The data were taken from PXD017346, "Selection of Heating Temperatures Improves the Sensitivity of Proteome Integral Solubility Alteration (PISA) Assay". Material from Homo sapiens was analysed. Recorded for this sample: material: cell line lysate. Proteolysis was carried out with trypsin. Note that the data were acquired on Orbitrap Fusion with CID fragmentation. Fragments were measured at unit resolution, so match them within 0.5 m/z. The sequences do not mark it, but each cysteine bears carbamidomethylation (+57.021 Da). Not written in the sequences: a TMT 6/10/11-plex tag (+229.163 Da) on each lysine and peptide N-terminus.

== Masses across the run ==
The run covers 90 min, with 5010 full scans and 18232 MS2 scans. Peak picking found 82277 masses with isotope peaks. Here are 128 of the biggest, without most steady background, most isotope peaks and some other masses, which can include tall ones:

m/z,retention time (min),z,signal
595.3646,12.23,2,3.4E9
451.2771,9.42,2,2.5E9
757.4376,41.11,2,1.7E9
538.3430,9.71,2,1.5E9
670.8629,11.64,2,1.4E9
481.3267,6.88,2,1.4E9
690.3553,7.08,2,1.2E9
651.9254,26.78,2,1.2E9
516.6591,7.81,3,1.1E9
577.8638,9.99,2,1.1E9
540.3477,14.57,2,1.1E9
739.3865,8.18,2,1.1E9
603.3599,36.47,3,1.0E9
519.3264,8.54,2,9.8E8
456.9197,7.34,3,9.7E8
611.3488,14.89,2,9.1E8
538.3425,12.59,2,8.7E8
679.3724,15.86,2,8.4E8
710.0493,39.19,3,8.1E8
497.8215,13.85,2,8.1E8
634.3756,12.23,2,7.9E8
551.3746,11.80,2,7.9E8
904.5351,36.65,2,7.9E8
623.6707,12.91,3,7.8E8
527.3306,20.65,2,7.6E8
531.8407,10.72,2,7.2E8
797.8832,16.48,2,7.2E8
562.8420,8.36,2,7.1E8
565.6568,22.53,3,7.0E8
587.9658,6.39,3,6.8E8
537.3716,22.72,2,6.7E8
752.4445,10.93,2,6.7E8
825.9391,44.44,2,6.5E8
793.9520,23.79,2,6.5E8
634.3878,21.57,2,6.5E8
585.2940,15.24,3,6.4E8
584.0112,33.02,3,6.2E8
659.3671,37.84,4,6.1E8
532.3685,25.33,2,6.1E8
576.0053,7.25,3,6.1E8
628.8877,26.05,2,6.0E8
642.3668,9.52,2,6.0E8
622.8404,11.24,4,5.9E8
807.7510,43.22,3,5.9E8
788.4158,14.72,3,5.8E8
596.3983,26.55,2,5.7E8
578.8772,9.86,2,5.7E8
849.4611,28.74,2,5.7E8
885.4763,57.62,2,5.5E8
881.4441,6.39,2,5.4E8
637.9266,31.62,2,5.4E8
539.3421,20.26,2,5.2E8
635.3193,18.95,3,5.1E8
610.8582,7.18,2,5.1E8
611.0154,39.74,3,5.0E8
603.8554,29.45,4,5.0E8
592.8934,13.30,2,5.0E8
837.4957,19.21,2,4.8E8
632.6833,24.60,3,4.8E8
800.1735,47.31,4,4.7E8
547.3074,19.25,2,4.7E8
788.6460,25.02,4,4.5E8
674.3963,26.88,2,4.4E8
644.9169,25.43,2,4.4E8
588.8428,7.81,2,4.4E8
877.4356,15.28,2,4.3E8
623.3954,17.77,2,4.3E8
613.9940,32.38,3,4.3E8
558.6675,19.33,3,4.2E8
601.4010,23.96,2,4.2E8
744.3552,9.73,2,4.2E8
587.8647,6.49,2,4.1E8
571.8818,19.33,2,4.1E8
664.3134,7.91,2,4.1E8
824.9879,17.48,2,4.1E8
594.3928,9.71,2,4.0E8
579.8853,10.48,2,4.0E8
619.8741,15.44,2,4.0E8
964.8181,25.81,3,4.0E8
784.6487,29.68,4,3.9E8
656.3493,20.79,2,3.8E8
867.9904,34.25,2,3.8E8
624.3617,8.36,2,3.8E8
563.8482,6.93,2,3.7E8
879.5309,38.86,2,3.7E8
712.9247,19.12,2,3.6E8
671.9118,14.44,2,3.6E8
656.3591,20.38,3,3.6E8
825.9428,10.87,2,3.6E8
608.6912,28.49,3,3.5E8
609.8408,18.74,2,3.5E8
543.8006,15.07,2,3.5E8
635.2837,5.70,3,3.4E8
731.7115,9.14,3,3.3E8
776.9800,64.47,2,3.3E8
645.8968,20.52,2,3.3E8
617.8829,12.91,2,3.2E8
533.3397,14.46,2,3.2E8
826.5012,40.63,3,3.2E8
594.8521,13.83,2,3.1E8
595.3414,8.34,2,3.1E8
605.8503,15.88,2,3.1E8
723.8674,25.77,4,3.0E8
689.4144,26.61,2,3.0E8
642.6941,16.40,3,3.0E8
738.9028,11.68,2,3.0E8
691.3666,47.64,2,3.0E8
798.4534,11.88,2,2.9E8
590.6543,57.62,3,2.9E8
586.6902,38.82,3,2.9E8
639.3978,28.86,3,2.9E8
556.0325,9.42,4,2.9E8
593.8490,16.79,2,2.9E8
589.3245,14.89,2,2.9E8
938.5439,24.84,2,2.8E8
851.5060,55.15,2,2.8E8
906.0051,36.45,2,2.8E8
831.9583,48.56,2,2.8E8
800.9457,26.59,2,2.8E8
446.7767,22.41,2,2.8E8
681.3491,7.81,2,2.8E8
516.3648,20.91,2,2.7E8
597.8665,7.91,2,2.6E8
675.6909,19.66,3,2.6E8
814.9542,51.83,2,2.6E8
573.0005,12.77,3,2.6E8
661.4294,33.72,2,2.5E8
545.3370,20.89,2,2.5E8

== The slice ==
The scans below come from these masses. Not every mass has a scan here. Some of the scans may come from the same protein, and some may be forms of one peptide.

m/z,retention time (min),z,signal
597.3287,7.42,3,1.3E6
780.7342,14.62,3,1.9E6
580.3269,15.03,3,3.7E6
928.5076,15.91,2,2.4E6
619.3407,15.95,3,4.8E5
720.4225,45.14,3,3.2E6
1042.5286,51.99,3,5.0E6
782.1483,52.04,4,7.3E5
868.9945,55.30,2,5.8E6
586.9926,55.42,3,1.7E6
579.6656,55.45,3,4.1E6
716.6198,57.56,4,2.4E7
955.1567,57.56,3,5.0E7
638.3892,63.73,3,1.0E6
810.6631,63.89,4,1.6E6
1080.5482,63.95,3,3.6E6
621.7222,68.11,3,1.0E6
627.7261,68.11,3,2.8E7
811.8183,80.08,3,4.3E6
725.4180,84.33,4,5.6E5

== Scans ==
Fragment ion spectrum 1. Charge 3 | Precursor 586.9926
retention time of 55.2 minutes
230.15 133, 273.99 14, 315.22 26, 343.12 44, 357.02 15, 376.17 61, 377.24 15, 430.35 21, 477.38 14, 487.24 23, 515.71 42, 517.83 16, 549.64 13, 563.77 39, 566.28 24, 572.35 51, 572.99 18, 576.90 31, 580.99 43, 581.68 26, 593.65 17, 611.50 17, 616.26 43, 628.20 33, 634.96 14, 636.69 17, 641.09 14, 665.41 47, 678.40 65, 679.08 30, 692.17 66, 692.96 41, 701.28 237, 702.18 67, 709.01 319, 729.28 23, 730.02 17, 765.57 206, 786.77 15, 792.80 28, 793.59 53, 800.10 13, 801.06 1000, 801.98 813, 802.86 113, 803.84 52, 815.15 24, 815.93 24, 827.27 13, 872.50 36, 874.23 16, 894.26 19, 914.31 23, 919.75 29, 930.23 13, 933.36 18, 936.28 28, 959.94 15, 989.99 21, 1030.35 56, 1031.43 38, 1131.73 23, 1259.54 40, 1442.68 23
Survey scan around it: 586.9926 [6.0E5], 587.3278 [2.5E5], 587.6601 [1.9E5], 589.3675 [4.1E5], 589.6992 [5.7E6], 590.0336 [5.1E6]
What each peak is: 376.17 is y1 +K | 933.36 is y5 | 1030.35 is y6 +P | 515.71 is y6++ | 572.35 is y7++ +I | 665.41 is y8++ +W | 709.01 is y9++ +S | 343.12 is b1 +I | 430.35 is b2 +S | 616.26 is b3 +W | 729.28 is b4 +I | 487.24 is b6++ +PF | 692.17 is b9++ +MQE(+21.98) | 315.22 is a1 | 701.28 is a4 | 580.99 is p-H2O+++ | 377.24 is y1 M+1 | 1031.43 is y6 M+1
Best hit: ISWIPFMQEK plus a sodium ion in place of a proton (+21.982 Da), site not determined (40%)

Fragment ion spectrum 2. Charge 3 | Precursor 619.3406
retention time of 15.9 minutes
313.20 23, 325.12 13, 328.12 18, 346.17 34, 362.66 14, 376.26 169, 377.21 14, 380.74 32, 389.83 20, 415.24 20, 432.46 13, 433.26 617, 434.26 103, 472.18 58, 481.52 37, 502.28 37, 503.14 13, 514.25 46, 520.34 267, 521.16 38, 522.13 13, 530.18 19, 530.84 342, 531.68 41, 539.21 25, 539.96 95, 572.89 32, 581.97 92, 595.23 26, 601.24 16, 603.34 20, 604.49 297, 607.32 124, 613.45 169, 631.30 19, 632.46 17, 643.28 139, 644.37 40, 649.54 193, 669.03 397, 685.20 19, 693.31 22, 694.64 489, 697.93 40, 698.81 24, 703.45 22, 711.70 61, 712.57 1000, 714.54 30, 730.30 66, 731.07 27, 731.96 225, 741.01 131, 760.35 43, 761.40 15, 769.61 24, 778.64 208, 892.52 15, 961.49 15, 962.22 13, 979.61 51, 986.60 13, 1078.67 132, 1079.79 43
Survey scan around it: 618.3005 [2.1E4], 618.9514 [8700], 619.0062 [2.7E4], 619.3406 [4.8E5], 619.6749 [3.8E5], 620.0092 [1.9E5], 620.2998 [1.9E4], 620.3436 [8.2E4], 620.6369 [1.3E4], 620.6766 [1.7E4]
What each peak is: 376.26 is y1 +K | 433.26 is y2 +G | 520.34 is y3 +S | 649.54 is y4 +E | 778.64 is y5 +E | 581.97 is y9++ | 694.64 is b4 | 979.61 is b7 +PTS | 1078.67 is b8 +V | 539.96 is b8++ | 604.49 is b9++ +E | 669.03 is b10++ +E | 712.57 is b11++ +S | 741.01 is b12++ +G | 481.52 is b7-H2O++ | 530.84 is b8-H2O++ | 703.45 is b11-H2O++ | 731.96 is b12-H2O++ | 613.45 is p-H2O+++ | 377.21 is y1 M+1 | 434.26 is y2 M+1 | 521.16 is y3 M+1 | 1079.79 is b8 M+1
Best hit: YTSIPTSVEESGK (99%)

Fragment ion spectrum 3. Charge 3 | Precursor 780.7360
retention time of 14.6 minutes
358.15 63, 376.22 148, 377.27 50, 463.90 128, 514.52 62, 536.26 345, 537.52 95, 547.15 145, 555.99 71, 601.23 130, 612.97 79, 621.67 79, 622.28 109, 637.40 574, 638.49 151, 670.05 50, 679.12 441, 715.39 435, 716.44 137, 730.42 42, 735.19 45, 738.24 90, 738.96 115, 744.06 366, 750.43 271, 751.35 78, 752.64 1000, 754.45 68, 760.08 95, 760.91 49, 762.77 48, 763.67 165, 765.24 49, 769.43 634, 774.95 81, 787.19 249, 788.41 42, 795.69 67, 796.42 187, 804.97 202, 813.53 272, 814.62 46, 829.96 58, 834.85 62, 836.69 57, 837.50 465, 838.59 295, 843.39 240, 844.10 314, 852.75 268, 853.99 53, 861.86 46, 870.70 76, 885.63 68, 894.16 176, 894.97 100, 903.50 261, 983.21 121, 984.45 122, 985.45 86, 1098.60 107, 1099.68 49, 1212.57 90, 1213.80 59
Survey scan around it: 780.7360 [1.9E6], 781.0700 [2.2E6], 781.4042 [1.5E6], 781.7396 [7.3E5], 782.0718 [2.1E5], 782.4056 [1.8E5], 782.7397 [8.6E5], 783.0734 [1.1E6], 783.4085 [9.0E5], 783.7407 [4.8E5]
What each peak is: 376.22 is y1 +K | 536.26 is y2 +C | 637.40 is y3 +T | 750.43 is y4 +L | 837.50 is y5 +S | 984.45 is y6 +F | 1098.60 is y7 +N | 1212.57 is y8 +N | 813.53 is y12++ | 870.70 is y13++ +N | 377.27 is b1 +F | 601.23 is b3 +SH | 715.39 is b4 +N | 463.90 is b6++ +PN | 622.28 is b9++ +TTN | 679.12 is b10++ +N | 752.64 is b11++ +F | 852.75 is b13++ +SL | 983.21 is b15++ +TC | 612.97 is b9-H2O++ | 843.39 is b13-H2O++ | 894.16 is b14-H2O++ | 774.95 is p-H2O+++ | 638.49 is y3 M+1 | 716.44 is b4 M+1 | 751.35 is y4 M+1 | 838.59 is y5 M+1 | 985.45 is y6 M+1 | 1099.68 is y7 M+1
Best hit: FSHNPNTTNNFSLTCK (99%)

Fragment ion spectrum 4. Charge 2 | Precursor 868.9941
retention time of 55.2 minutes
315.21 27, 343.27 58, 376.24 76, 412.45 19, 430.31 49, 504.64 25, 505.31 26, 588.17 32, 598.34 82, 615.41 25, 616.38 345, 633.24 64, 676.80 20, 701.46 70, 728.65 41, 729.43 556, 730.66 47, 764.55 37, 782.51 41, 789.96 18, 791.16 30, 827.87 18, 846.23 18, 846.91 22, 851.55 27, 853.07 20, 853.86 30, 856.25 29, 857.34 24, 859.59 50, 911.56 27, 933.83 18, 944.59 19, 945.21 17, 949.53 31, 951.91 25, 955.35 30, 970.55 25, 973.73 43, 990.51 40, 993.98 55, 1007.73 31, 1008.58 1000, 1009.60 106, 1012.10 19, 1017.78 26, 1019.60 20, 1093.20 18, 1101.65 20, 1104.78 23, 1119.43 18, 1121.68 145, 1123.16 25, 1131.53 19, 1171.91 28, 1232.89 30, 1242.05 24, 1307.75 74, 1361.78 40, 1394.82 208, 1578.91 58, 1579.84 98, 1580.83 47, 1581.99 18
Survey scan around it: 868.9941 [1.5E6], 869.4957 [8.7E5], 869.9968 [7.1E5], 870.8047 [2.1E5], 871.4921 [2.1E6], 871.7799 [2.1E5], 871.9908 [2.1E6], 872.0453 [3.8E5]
What each peak is: 376.24 is y1 +K | 505.31 is y2 +E | 764.55 is y4 +MQ | 911.56 is y5 +F | 1008.58 is y6 +P | 1121.68 is y7 +I | 1307.75 is y8 +W | 1394.82 is y9 +S | 343.27 is b1 +I | 430.31 is b2 +S | 616.38 is b3 +W | 729.43 is b4 +I | 973.73 is b6 +PF | 1361.78 is b9 +MQE | 615.41 is y3-H2O | 990.51 is y6-H2O | 598.34 is b3-H2O | 315.21 is a1 | 701.46 is a4 | 1009.60 is y6 M+1
Best hit: ISWIPFMQEK (99%)

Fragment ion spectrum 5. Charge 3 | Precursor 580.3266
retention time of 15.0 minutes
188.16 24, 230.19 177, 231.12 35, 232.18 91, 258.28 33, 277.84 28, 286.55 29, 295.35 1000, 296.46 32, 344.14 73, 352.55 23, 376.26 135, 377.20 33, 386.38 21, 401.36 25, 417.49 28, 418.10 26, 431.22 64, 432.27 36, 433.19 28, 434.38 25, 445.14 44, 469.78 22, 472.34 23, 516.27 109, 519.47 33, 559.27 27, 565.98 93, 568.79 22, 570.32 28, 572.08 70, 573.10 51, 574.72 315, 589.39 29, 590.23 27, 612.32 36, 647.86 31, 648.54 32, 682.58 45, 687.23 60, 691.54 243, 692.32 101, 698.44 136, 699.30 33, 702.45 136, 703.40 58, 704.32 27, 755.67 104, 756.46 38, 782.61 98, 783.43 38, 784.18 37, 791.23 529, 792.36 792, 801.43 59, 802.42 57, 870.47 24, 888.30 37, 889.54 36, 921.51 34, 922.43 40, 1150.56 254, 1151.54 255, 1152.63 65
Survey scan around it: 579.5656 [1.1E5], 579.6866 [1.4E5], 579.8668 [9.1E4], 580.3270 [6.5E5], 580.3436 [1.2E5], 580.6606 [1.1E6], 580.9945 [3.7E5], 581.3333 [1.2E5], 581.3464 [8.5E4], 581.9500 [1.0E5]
What each peak is: 376.26 is y1 +K | 589.39 is y3 +GR | 295.35 is y3++ | 469.78 is y6++ +SFD | 519.47 is y7++ +V | 612.32 is y8++ +W | 647.86 is y9++ +A | 698.44 is y10++ +T | 344.14 is b1 +N | 516.27 is b3 +TA | 702.45 is b4 +W | 801.43 is b5 +V | 401.36 is b5++ | 1150.56 is b8 +SFD | 921.51 is y6-NH3 | 870.47 is b6-H2O | 574.72 is p-H2O+++ | 377.20 is y1 M+1 | 703.40 is b4 M+1
Best hit: NTAWVSFDGRK (99%)

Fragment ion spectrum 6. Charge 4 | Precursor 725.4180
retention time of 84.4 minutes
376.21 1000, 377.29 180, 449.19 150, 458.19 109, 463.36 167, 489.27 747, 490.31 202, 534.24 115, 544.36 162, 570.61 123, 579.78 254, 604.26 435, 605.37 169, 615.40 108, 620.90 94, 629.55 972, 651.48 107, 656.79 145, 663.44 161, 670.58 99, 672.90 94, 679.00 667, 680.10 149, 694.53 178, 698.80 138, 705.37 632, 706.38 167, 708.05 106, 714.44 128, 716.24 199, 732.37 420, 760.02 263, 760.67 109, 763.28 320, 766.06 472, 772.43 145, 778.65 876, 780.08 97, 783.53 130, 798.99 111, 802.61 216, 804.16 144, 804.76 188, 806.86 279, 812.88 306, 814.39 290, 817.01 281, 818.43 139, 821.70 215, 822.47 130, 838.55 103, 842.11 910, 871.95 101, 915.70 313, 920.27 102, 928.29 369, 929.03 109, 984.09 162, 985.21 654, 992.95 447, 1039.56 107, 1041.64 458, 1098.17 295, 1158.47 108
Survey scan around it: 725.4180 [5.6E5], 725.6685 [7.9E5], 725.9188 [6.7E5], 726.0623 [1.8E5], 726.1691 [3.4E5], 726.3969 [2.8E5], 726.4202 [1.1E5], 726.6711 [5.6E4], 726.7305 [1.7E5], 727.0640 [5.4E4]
What each peak is: 376.21 is y1 +K | 489.27 is y2 +L | 604.26 is y3 +D | 705.37 is y4 +T | 818.43 is y5 +L | 708.05 is y11++ | 772.43 is y12++ +Q | 821.70 is y13++ +V | 929.03 is y15++ +DV | 992.95 is y16++ +Q | 1158.47 is b8 | 778.65 is b12++ | 814.39 is b13++ +A | 377.29 is y1 M+1 | 490.31 is y2 M+1 | 605.37 is y3 M+1 | 706.38 is y4 M+1
Best hit: LNEDTIQDVVQAADLLLLTDLK (99%)

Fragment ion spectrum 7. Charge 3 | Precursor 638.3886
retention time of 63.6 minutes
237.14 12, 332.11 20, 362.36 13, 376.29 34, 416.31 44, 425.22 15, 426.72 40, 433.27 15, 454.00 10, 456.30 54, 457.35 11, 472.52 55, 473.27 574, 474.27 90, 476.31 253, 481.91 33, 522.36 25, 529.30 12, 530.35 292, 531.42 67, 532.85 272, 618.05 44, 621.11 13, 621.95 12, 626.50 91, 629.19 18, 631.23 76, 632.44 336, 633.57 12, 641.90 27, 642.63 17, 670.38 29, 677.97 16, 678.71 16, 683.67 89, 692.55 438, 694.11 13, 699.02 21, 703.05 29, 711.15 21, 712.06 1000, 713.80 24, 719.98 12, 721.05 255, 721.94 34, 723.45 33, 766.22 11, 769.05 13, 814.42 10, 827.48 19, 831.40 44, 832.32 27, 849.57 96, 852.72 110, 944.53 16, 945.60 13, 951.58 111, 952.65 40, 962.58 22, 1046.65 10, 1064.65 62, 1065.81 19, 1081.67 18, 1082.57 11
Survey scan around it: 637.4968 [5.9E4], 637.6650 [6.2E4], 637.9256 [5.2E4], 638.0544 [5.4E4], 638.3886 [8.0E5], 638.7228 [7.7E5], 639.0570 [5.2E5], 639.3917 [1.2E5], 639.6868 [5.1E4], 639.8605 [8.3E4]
What each peak is: 376.29 is y1 +K | 473.27 is y2 +P | 530.35 is y3 +G | 631.23 is y4 +T | 849.57 is y5 +W(+31.99) | 962.58 is y6 +L | 481.91 is y6++ | 723.45 is b5 | 426.72 is b6++ +E | 951.58 is b7 +V | 476.31 is b7++ | 1064.65 is b8 +L | 532.85 is b8++ | 641.90 is b9++ +W(+31.99) | 692.55 is b10++ +T | 721.05 is b11++ +G | 831.40 is y5-H2O | 522.36 is y7-H2O++ | 683.67 is b10-H2O++ | 712.06 is b11-H2O++ | 632.44 is p-H2O+++ | 474.27 is y2 M+1 | 832.32 is y5-H2O M+1 | 952.65 is b7 M+1 | 1065.81 is b8 M+1
Best hit: LLPGIEVLW(+31.99)TGPK (90%)

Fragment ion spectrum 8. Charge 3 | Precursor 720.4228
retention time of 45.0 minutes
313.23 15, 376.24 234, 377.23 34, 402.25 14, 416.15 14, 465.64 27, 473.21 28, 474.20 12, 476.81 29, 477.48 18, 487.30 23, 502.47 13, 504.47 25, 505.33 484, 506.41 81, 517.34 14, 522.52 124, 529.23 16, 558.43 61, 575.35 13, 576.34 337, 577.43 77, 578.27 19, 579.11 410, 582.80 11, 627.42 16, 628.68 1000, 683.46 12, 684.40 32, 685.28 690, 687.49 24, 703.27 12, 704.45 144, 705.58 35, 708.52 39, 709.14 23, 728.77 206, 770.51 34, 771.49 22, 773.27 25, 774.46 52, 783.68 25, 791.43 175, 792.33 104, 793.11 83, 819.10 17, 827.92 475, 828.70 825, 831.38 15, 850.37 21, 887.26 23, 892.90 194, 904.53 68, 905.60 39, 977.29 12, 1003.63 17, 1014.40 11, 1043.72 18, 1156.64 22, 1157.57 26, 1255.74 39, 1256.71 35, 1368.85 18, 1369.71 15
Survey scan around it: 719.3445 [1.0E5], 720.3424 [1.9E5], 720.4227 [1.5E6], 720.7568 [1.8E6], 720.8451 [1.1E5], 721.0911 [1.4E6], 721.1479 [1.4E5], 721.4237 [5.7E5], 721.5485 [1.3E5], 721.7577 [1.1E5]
What each peak is: 376.24 is y1 +K | 505.33 is y2 +E | 576.34 is y3 +A | 704.45 is y4 +Q | 791.43 is y5 +S | 904.53 is y6 +L | 402.25 is b2 +TA | 473.21 is b3 +A | 770.51 is b6 +PTV | 522.52 is b8++ +CL | 1156.64 is b9 +L | 579.11 is b9++ | 1255.74 is b10 +V | 628.68 is b10++ | 1368.85 is b11 +L | 685.28 is b11++ | 728.77 is b12++ +S | 827.92 is b14++ +QA | 892.90 is b15++ +E | 487.30 is y2-H2O | 558.43 is y3-H2O | 774.46 is y5-NH3 | 783.68 is b13-H2O++ | 377.23 is y1 M+1 | 474.20 is b3 M+1 | 506.41 is y2 M+1 | 577.43 is y3 M+1 | 705.58 is y4 M+1 | 771.49 is b6 M+1 | 792.33 is y5 M+1 | 905.60 is y6 M+1 | 1256.71 is b10 M+1 | 1369.71 is b11 M+1
Best hit: TAAPTVCLLVLSQAEK (99%)

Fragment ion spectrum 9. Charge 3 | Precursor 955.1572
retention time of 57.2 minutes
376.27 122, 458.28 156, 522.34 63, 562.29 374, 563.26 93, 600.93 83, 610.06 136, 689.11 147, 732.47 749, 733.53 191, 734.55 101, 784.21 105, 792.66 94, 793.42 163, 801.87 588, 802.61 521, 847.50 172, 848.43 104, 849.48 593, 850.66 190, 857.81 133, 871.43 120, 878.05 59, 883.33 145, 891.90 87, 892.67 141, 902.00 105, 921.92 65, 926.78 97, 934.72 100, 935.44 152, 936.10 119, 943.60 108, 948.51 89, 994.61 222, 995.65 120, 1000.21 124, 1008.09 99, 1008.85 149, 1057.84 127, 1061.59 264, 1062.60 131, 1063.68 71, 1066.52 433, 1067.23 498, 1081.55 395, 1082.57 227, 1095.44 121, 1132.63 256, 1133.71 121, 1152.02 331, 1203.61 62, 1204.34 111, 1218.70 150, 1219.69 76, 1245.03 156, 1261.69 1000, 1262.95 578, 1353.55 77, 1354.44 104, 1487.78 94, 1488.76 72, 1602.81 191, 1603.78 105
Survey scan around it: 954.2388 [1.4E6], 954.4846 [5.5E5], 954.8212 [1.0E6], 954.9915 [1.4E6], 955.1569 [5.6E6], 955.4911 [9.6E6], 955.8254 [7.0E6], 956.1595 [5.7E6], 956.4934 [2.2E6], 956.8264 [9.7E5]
What each peak is: 376.27 is y1 +K | 562.29 is y2 +W | 732.47 is y4 +GI | 847.50 is y5 +D | 994.61 is y6 +F | 1081.55 is y7 +S | 1218.70 is y8 +H | 610.06 is y8++ | 689.11 is y10++ +GT | 1602.81 is y12 +PE | 801.87 is y12++ | 902.00 is y14++ +AE | 1008.09 is y16++ +VI | 1203.61 is y19++ +FED | 458.28 is b2 +ID | 849.48 is b5 +FED | 948.51 is b6 +V | 1061.59 is b7 +I | 1132.63 is b8 +A | 1261.69 is b9 +E | 1487.78 is b11 +PE | 891.90 is b14++ +GTH | 935.44 is b15++ +S | 1066.52 is b17++ +FD | 1095.44 is b18++ +G | 1152.02 is b19++ +I | 1245.03 is b20++ +W | 1000.21 is b16-H2O++ | 563.26 is y2 M+1 | 733.53 is y4 M+1 | 848.43 is y5 M+1 | 850.66 is b5 M+1 | 995.65 is y6 M+1 | 1062.60 is b7 M+1 | 1082.57 is y7 M+1 | 1133.71 is b8 M+1 | 1219.69 is y8 M+1 | 1603.78 is y12 M+1
Best hit: IDFEDVIAEPEGTHSFDGIWK (99%)

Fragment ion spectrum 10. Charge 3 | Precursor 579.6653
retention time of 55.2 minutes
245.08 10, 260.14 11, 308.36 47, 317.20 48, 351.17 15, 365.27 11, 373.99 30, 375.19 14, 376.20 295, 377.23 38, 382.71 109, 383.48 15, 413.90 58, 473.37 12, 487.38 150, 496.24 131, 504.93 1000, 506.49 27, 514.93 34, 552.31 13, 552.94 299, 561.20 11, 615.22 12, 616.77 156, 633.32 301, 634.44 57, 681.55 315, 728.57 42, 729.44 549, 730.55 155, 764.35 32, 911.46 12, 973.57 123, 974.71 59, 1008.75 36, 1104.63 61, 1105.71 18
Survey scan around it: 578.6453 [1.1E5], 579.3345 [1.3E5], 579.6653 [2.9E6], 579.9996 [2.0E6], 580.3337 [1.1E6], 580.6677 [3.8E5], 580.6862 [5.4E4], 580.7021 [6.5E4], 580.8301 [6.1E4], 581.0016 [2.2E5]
Same neutral mass as scan 4, at another charge and at about the same time. Recurring here: scan 4's b4, b6, y1, y4, y5 and y6.
What each peak is: 376.20 is y1 +K | 633.32 is y3 +QE | 317.20 is y3++ | 764.35 is y4 +M | 382.71 is y4++ | 911.46 is y5 +F | 1008.75 is y6 +P | 504.93 is y6++ | 729.44 is b4 | 413.90 is b5++ +P | 973.57 is b6 +F | 1104.63 is b7 +M | 552.94 is b7++ | 616.77 is b8++ +Q | 681.55 is b9++ +E | 487.38 is b6++ or y2-H2O | 496.24 is y6-NH3++ or y6-H2O++ | 377.23 is y1 M+1 | 634.44 is y3 M+1 | 730.55 is b4 M+1 | 974.71 is b6 M+1 | 1105.71 is b7 M+1
Best hit: ISWIPFMQEK (99%)

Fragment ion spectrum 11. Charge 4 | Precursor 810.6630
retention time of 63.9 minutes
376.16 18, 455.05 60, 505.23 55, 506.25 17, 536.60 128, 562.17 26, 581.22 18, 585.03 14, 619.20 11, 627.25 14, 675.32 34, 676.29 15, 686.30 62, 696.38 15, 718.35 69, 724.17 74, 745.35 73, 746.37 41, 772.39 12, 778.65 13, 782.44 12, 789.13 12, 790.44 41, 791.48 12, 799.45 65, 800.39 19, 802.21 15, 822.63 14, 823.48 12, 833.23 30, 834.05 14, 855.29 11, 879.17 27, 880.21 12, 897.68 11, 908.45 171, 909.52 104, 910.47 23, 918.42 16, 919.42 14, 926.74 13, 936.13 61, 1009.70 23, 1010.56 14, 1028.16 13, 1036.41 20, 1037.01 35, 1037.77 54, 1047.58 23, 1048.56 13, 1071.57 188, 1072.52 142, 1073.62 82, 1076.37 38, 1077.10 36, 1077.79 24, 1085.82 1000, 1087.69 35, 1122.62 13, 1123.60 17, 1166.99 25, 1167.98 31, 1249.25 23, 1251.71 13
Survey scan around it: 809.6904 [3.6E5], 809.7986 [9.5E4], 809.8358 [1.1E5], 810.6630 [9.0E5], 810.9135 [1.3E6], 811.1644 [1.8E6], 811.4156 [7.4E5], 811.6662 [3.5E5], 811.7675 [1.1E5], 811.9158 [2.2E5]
What each peak is: 505.23 is y4 | 675.32 is y6 +GI | 1047.58 is y9 +EQD | 1037.01 is y18++ | 745.35 is b5 | 908.45 is b6 +Y | 1071.57 is b7 +Y | 536.60 is b7++ | 879.17 is b13++ | 506.25 is y4 M+1 | 676.29 is y6 M+1 | 746.37 is b5 M+1 | 909.52 is b6 M+1 | 1048.56 is y9 M+1 | 1072.52 is b7 M+1
Best hit: ESGLEYYPPSQYLLPILEQDGIENSR (99%)

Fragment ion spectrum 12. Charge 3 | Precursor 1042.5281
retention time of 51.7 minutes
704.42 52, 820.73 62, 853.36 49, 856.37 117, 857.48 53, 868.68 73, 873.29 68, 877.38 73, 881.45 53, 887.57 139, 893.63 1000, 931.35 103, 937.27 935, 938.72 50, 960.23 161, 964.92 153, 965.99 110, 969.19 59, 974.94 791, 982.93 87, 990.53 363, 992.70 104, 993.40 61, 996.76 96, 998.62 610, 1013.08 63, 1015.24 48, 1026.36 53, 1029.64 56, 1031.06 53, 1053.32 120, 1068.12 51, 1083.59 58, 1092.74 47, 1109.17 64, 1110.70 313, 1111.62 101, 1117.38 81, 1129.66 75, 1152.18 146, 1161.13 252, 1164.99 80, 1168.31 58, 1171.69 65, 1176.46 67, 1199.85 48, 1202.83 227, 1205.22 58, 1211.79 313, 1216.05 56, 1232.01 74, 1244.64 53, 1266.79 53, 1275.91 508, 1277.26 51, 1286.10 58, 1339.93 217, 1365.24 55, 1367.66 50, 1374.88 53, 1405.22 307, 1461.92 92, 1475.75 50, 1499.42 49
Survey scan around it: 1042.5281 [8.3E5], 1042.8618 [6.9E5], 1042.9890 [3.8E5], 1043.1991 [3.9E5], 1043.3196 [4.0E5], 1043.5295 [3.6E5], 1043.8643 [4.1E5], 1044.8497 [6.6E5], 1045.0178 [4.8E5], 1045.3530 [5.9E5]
What each peak is: 704.42 is y6 | 996.76 is b15++ | 1053.32 is b16++ +L | 1110.70 is b17++ +D | 1161.13 is b18++ +T | 1211.79 is b19++ +T | 1275.91 is b20++ +Q | 1339.93 is b21++ +Q | 893.63 is b21+++ | 1405.22 is b22++ +M | 937.27 is b22+++ | 1461.92 is b23++ +I | 974.94 is b23+++ | 998.62 is b24+++ +A | 1117.38 is y10-NH3 | 1152.18 is b18-H2O++ | 1202.83 is b19-H2O++
Best hit: QLHEQAMQFGQLLTHLDTTQQMIAN (99%)

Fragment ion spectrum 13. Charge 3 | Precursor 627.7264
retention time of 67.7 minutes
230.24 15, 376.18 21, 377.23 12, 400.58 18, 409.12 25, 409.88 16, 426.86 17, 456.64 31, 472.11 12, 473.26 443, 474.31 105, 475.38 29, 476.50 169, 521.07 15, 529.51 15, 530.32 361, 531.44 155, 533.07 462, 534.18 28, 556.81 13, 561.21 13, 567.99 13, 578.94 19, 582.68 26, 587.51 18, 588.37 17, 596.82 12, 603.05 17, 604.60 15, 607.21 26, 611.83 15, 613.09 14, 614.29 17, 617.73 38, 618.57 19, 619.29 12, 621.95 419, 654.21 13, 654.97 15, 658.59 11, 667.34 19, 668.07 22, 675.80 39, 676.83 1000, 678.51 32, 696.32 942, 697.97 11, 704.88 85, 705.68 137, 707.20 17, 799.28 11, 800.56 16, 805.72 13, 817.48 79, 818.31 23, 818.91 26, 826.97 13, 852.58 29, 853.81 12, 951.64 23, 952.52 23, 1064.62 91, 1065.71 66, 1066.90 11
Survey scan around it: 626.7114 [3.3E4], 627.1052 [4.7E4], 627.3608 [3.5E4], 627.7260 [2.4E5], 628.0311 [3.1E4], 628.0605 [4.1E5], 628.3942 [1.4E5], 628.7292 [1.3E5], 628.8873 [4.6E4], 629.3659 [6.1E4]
Against scan 7, this peptide measures about 31.99 Da lighter. The peaks in common include scan 7's b7, b7++, b8, b8++, y1, y2 and y3. Moved by the same mass, divided by the ion's charge: that scan's b10++ to 676.83, y5 to 817.48.
What each peak is: 376.18 is y1 +K | 473.26 is y2 +P | 530.32 is y3 +G | 817.48 is y5 +WT | 852.58 is b6 | 951.64 is b7 +V | 476.50 is b7++ | 1064.62 is b8 +L | 533.07 is b8++ | 676.83 is b10++ +WT | 696.32 is b11-H2O++ | 621.95 is p-H2O+++ | 474.31 is y2 M+1 | 531.44 is y3 M+1 | 818.31 is y5 M+1 | 1065.71 is b8 M+1
Best hit: LLPGIEVLWTGPK (99%)

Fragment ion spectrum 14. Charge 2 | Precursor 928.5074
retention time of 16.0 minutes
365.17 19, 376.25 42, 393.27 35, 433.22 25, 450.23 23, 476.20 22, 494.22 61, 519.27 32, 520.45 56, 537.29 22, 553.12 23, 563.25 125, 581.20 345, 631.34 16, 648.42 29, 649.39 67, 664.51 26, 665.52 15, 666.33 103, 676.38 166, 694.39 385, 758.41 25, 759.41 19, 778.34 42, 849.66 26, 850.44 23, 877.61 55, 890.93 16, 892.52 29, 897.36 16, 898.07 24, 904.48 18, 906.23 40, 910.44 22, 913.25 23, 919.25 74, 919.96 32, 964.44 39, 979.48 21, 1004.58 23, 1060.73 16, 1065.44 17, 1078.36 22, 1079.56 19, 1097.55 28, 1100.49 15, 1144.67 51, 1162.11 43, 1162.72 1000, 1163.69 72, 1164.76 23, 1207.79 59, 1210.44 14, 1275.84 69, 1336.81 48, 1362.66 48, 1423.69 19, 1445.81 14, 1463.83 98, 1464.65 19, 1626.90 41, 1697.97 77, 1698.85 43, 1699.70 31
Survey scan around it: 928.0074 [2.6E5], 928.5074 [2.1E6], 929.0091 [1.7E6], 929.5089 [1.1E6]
The same neutral mass as scan 2, in a different charge state and at about the same time. Shared peaks include that scan's b4, b7, y1, y2, y3, y4 and y5.
What each peak is: 376.25 is y1 +K | 433.22 is y2 +G | 520.45 is y3 +S | 649.39 is y4 +E | 778.34 is y5 +E | 877.61 is y6 +V | 964.44 is y7 +S | 1162.72 is y9 +PT | 1275.84 is y10 +I | 1362.66 is y11 +S | 1463.83 is y12 +T | 393.27 is b1 +Y | 494.22 is b2 +T | 581.20 is b3 +S | 694.39 is b4 +I | 892.52 is b6 +PT | 979.48 is b7 +S | 1207.79 is b9 +VE | 1336.81 is b10 +E | 1423.69 is b11 +S | 1144.67 is y9-H2O | 1445.81 is y12-H2O | 476.20 is b2-H2O | 563.25 is b3-H2O | 676.38 is b4-H2O | 666.33 is a4 | 1163.69 is y9 M+1 | 1464.65 is y12 M+1
Best hit: YTSIPTSVEESGK (99%)

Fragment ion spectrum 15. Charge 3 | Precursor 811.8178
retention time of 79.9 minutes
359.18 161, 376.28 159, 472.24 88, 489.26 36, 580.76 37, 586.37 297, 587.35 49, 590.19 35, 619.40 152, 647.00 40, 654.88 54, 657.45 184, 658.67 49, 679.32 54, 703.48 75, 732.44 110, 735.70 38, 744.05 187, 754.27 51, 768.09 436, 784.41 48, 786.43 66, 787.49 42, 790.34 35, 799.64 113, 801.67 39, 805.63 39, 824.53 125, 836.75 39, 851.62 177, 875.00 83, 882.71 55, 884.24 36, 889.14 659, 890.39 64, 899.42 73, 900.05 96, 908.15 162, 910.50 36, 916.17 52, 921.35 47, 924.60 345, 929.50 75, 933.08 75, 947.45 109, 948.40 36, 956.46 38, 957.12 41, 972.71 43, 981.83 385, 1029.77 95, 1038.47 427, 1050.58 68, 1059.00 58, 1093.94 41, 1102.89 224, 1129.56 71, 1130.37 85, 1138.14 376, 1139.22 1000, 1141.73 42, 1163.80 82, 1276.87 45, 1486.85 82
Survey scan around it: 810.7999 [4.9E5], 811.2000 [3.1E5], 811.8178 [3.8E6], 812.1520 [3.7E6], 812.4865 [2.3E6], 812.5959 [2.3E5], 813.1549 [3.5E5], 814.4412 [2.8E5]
What each peak is: 376.28 is y1 +K | 489.26 is y2 +L | 586.37 is y3 +P | 657.45 is y4 +A | 786.43 is y5 +E | 1050.58 is y7 +E(+21.98)L | 1163.80 is y8 +L | 1276.87 is y9 +L | 1486.85 is y11 +PI | 744.05 is y11++ | 851.62 is y13++ +SQ | 908.15 is y14++ +L | 981.83 is y15++ +F | 1038.47 is y16++ +I | 359.18 is b1 +E | 472.24 is b2 +I | 619.40 is b3 +F | 732.44 is b4 +L | 947.45 is b6 +SQ | 768.09 is b11++ | 824.53 is b12++ +L | 889.14 is b13++ +E | 924.60 is b14++ +A | 1029.77 is b16++ +PL | 929.50 is b6-H2O | 587.35 is y3 M+1 | 787.49 is y5 M+1 | 948.40 is b6 M+1
Best hit: EIFLSQPILLELEAPLK with a sodium ion in place of a proton (+21.982 Da); the site is not settled (90%)

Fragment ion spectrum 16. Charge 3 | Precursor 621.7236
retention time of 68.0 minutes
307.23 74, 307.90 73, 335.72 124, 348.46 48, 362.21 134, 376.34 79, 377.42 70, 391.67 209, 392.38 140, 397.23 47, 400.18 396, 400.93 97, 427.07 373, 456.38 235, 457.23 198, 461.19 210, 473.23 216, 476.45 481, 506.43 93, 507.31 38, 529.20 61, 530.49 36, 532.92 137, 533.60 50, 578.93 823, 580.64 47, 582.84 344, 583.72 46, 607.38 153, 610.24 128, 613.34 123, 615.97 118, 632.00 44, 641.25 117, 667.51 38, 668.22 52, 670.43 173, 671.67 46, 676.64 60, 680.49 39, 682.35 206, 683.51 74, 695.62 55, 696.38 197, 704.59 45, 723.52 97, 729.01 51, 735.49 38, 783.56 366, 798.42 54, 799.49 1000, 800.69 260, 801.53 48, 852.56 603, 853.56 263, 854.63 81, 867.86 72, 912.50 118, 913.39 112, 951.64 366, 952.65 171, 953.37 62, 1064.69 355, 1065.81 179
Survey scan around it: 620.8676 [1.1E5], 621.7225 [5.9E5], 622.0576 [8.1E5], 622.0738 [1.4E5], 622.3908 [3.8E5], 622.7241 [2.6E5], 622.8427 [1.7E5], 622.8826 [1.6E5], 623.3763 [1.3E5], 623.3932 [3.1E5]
Compared with scan 13, the neutral mass is about 18.01 Da lighter. Recurring here: that scan's b6, b7, b7++, b8, b8++, y1, y2 and y3. Moved by the same mass, divided by the ion's charge: that scan's b10++ to 667.51, y5 to 799.49.
What each peak is: 376.34 is y1 +K | 473.23 is y2 +P | 530.49 is y3 +G | 613.34 is y4 +T(-18.01) | 307.23 is y4++ | 799.49 is y5 +W | 400.18 is y5++ | 912.50 is y6 +L | 506.43 is y7++ +V | 704.59 is y11++ | 456.38 is b2 +LL | 723.52 is b5 +PGI | 852.56 is b6 +E | 427.07 is b6++ | 951.64 is b7 +V | 476.45 is b7++ | 1064.69 is b8 +L | 532.92 is b8++ | 667.51 is b10++ +WT(-18.01) | 735.49 is b12-H2O++ | 615.97 is p-H2O+++ | 853.56 is b6 M+1 | 952.65 is b7 M+1 | 1065.81 is b8 M+1
Best hit: LLPGIEVLWT(-18.01)GPK (90%)

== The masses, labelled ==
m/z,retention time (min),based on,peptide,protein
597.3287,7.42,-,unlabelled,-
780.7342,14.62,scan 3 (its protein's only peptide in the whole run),FSHNPNTTNNFSLTCK,RMI1 (rests on one peptide)
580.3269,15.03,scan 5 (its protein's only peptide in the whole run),NTAWVSFDGRK,NADK (rests on one peptide)
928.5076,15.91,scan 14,YTSIPTSVEESGK,FANCI
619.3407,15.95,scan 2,YTSIPTSVEESGK,FANCI
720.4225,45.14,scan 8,TAAPTVCLLVLSQAEK,FANCI
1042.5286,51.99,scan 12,QLHEQAMQFGQLLTHLDTTQQMIAN,DCTN2
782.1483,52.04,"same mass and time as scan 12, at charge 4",QLHEQAMQFGQLLTHLDTTQQMIAN,DCTN2
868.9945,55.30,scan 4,ISWIPFMQEK,OGA
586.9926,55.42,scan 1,"ISWIPFMQEK, carrying a sodium ion in place of a proton (+21.982 Da) at an undetermined site (only a guess)","OGA, if the peptide is right"
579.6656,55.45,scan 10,ISWIPFMQEK,OGA
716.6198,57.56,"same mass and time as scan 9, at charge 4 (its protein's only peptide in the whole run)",IDFEDVIAEPEGTHSFDGIWK,CAV1 (rests on one peptide)
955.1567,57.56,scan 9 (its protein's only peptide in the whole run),IDFEDVIAEPEGTHSFDGIWK,CAV1 (rests on one peptide)
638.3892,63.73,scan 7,LLPGIEVLW(+31.99)TGPK,OGA
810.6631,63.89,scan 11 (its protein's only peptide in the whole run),ESGLEYYPPSQYLLPILEQDGIENSR,LRSAM1 (rests on one peptide)
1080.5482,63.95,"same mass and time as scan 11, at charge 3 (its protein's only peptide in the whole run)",ESGLEYYPPSQYLLPILEQDGIENSR,LRSAM1 (rests on one peptide)
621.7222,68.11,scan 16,LLPGIEVLWT(-18.01)GPK,OGA
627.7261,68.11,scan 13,LLPGIEVLWTGPK,OGA
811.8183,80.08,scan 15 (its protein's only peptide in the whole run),EIFLSQPILLELEAPLK + a sodium ion in place of a proton (+21.982 Da) (site open),PPP1CA (or a close relative) (rests on one peptide)
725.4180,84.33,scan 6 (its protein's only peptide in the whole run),LNEDTIQDVVQAADLLLLTDLK,GAN (rests on one peptide)

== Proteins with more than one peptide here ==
- Scans 2, 8 and 14: 2 peptides of Fanconi anemia group I protein (FANCI, Q9NVI1). These scans cover residues 885-897 and 1079-1094 of its 1328 residues.
- Scans 4, 7, 10, 13 and 16: 2 peptides of Protein O-GlcNAcase (OGA, O60502). These scans cover residues 241-253 and 795-804 of its 916 residues. Scan 1 may belong here too.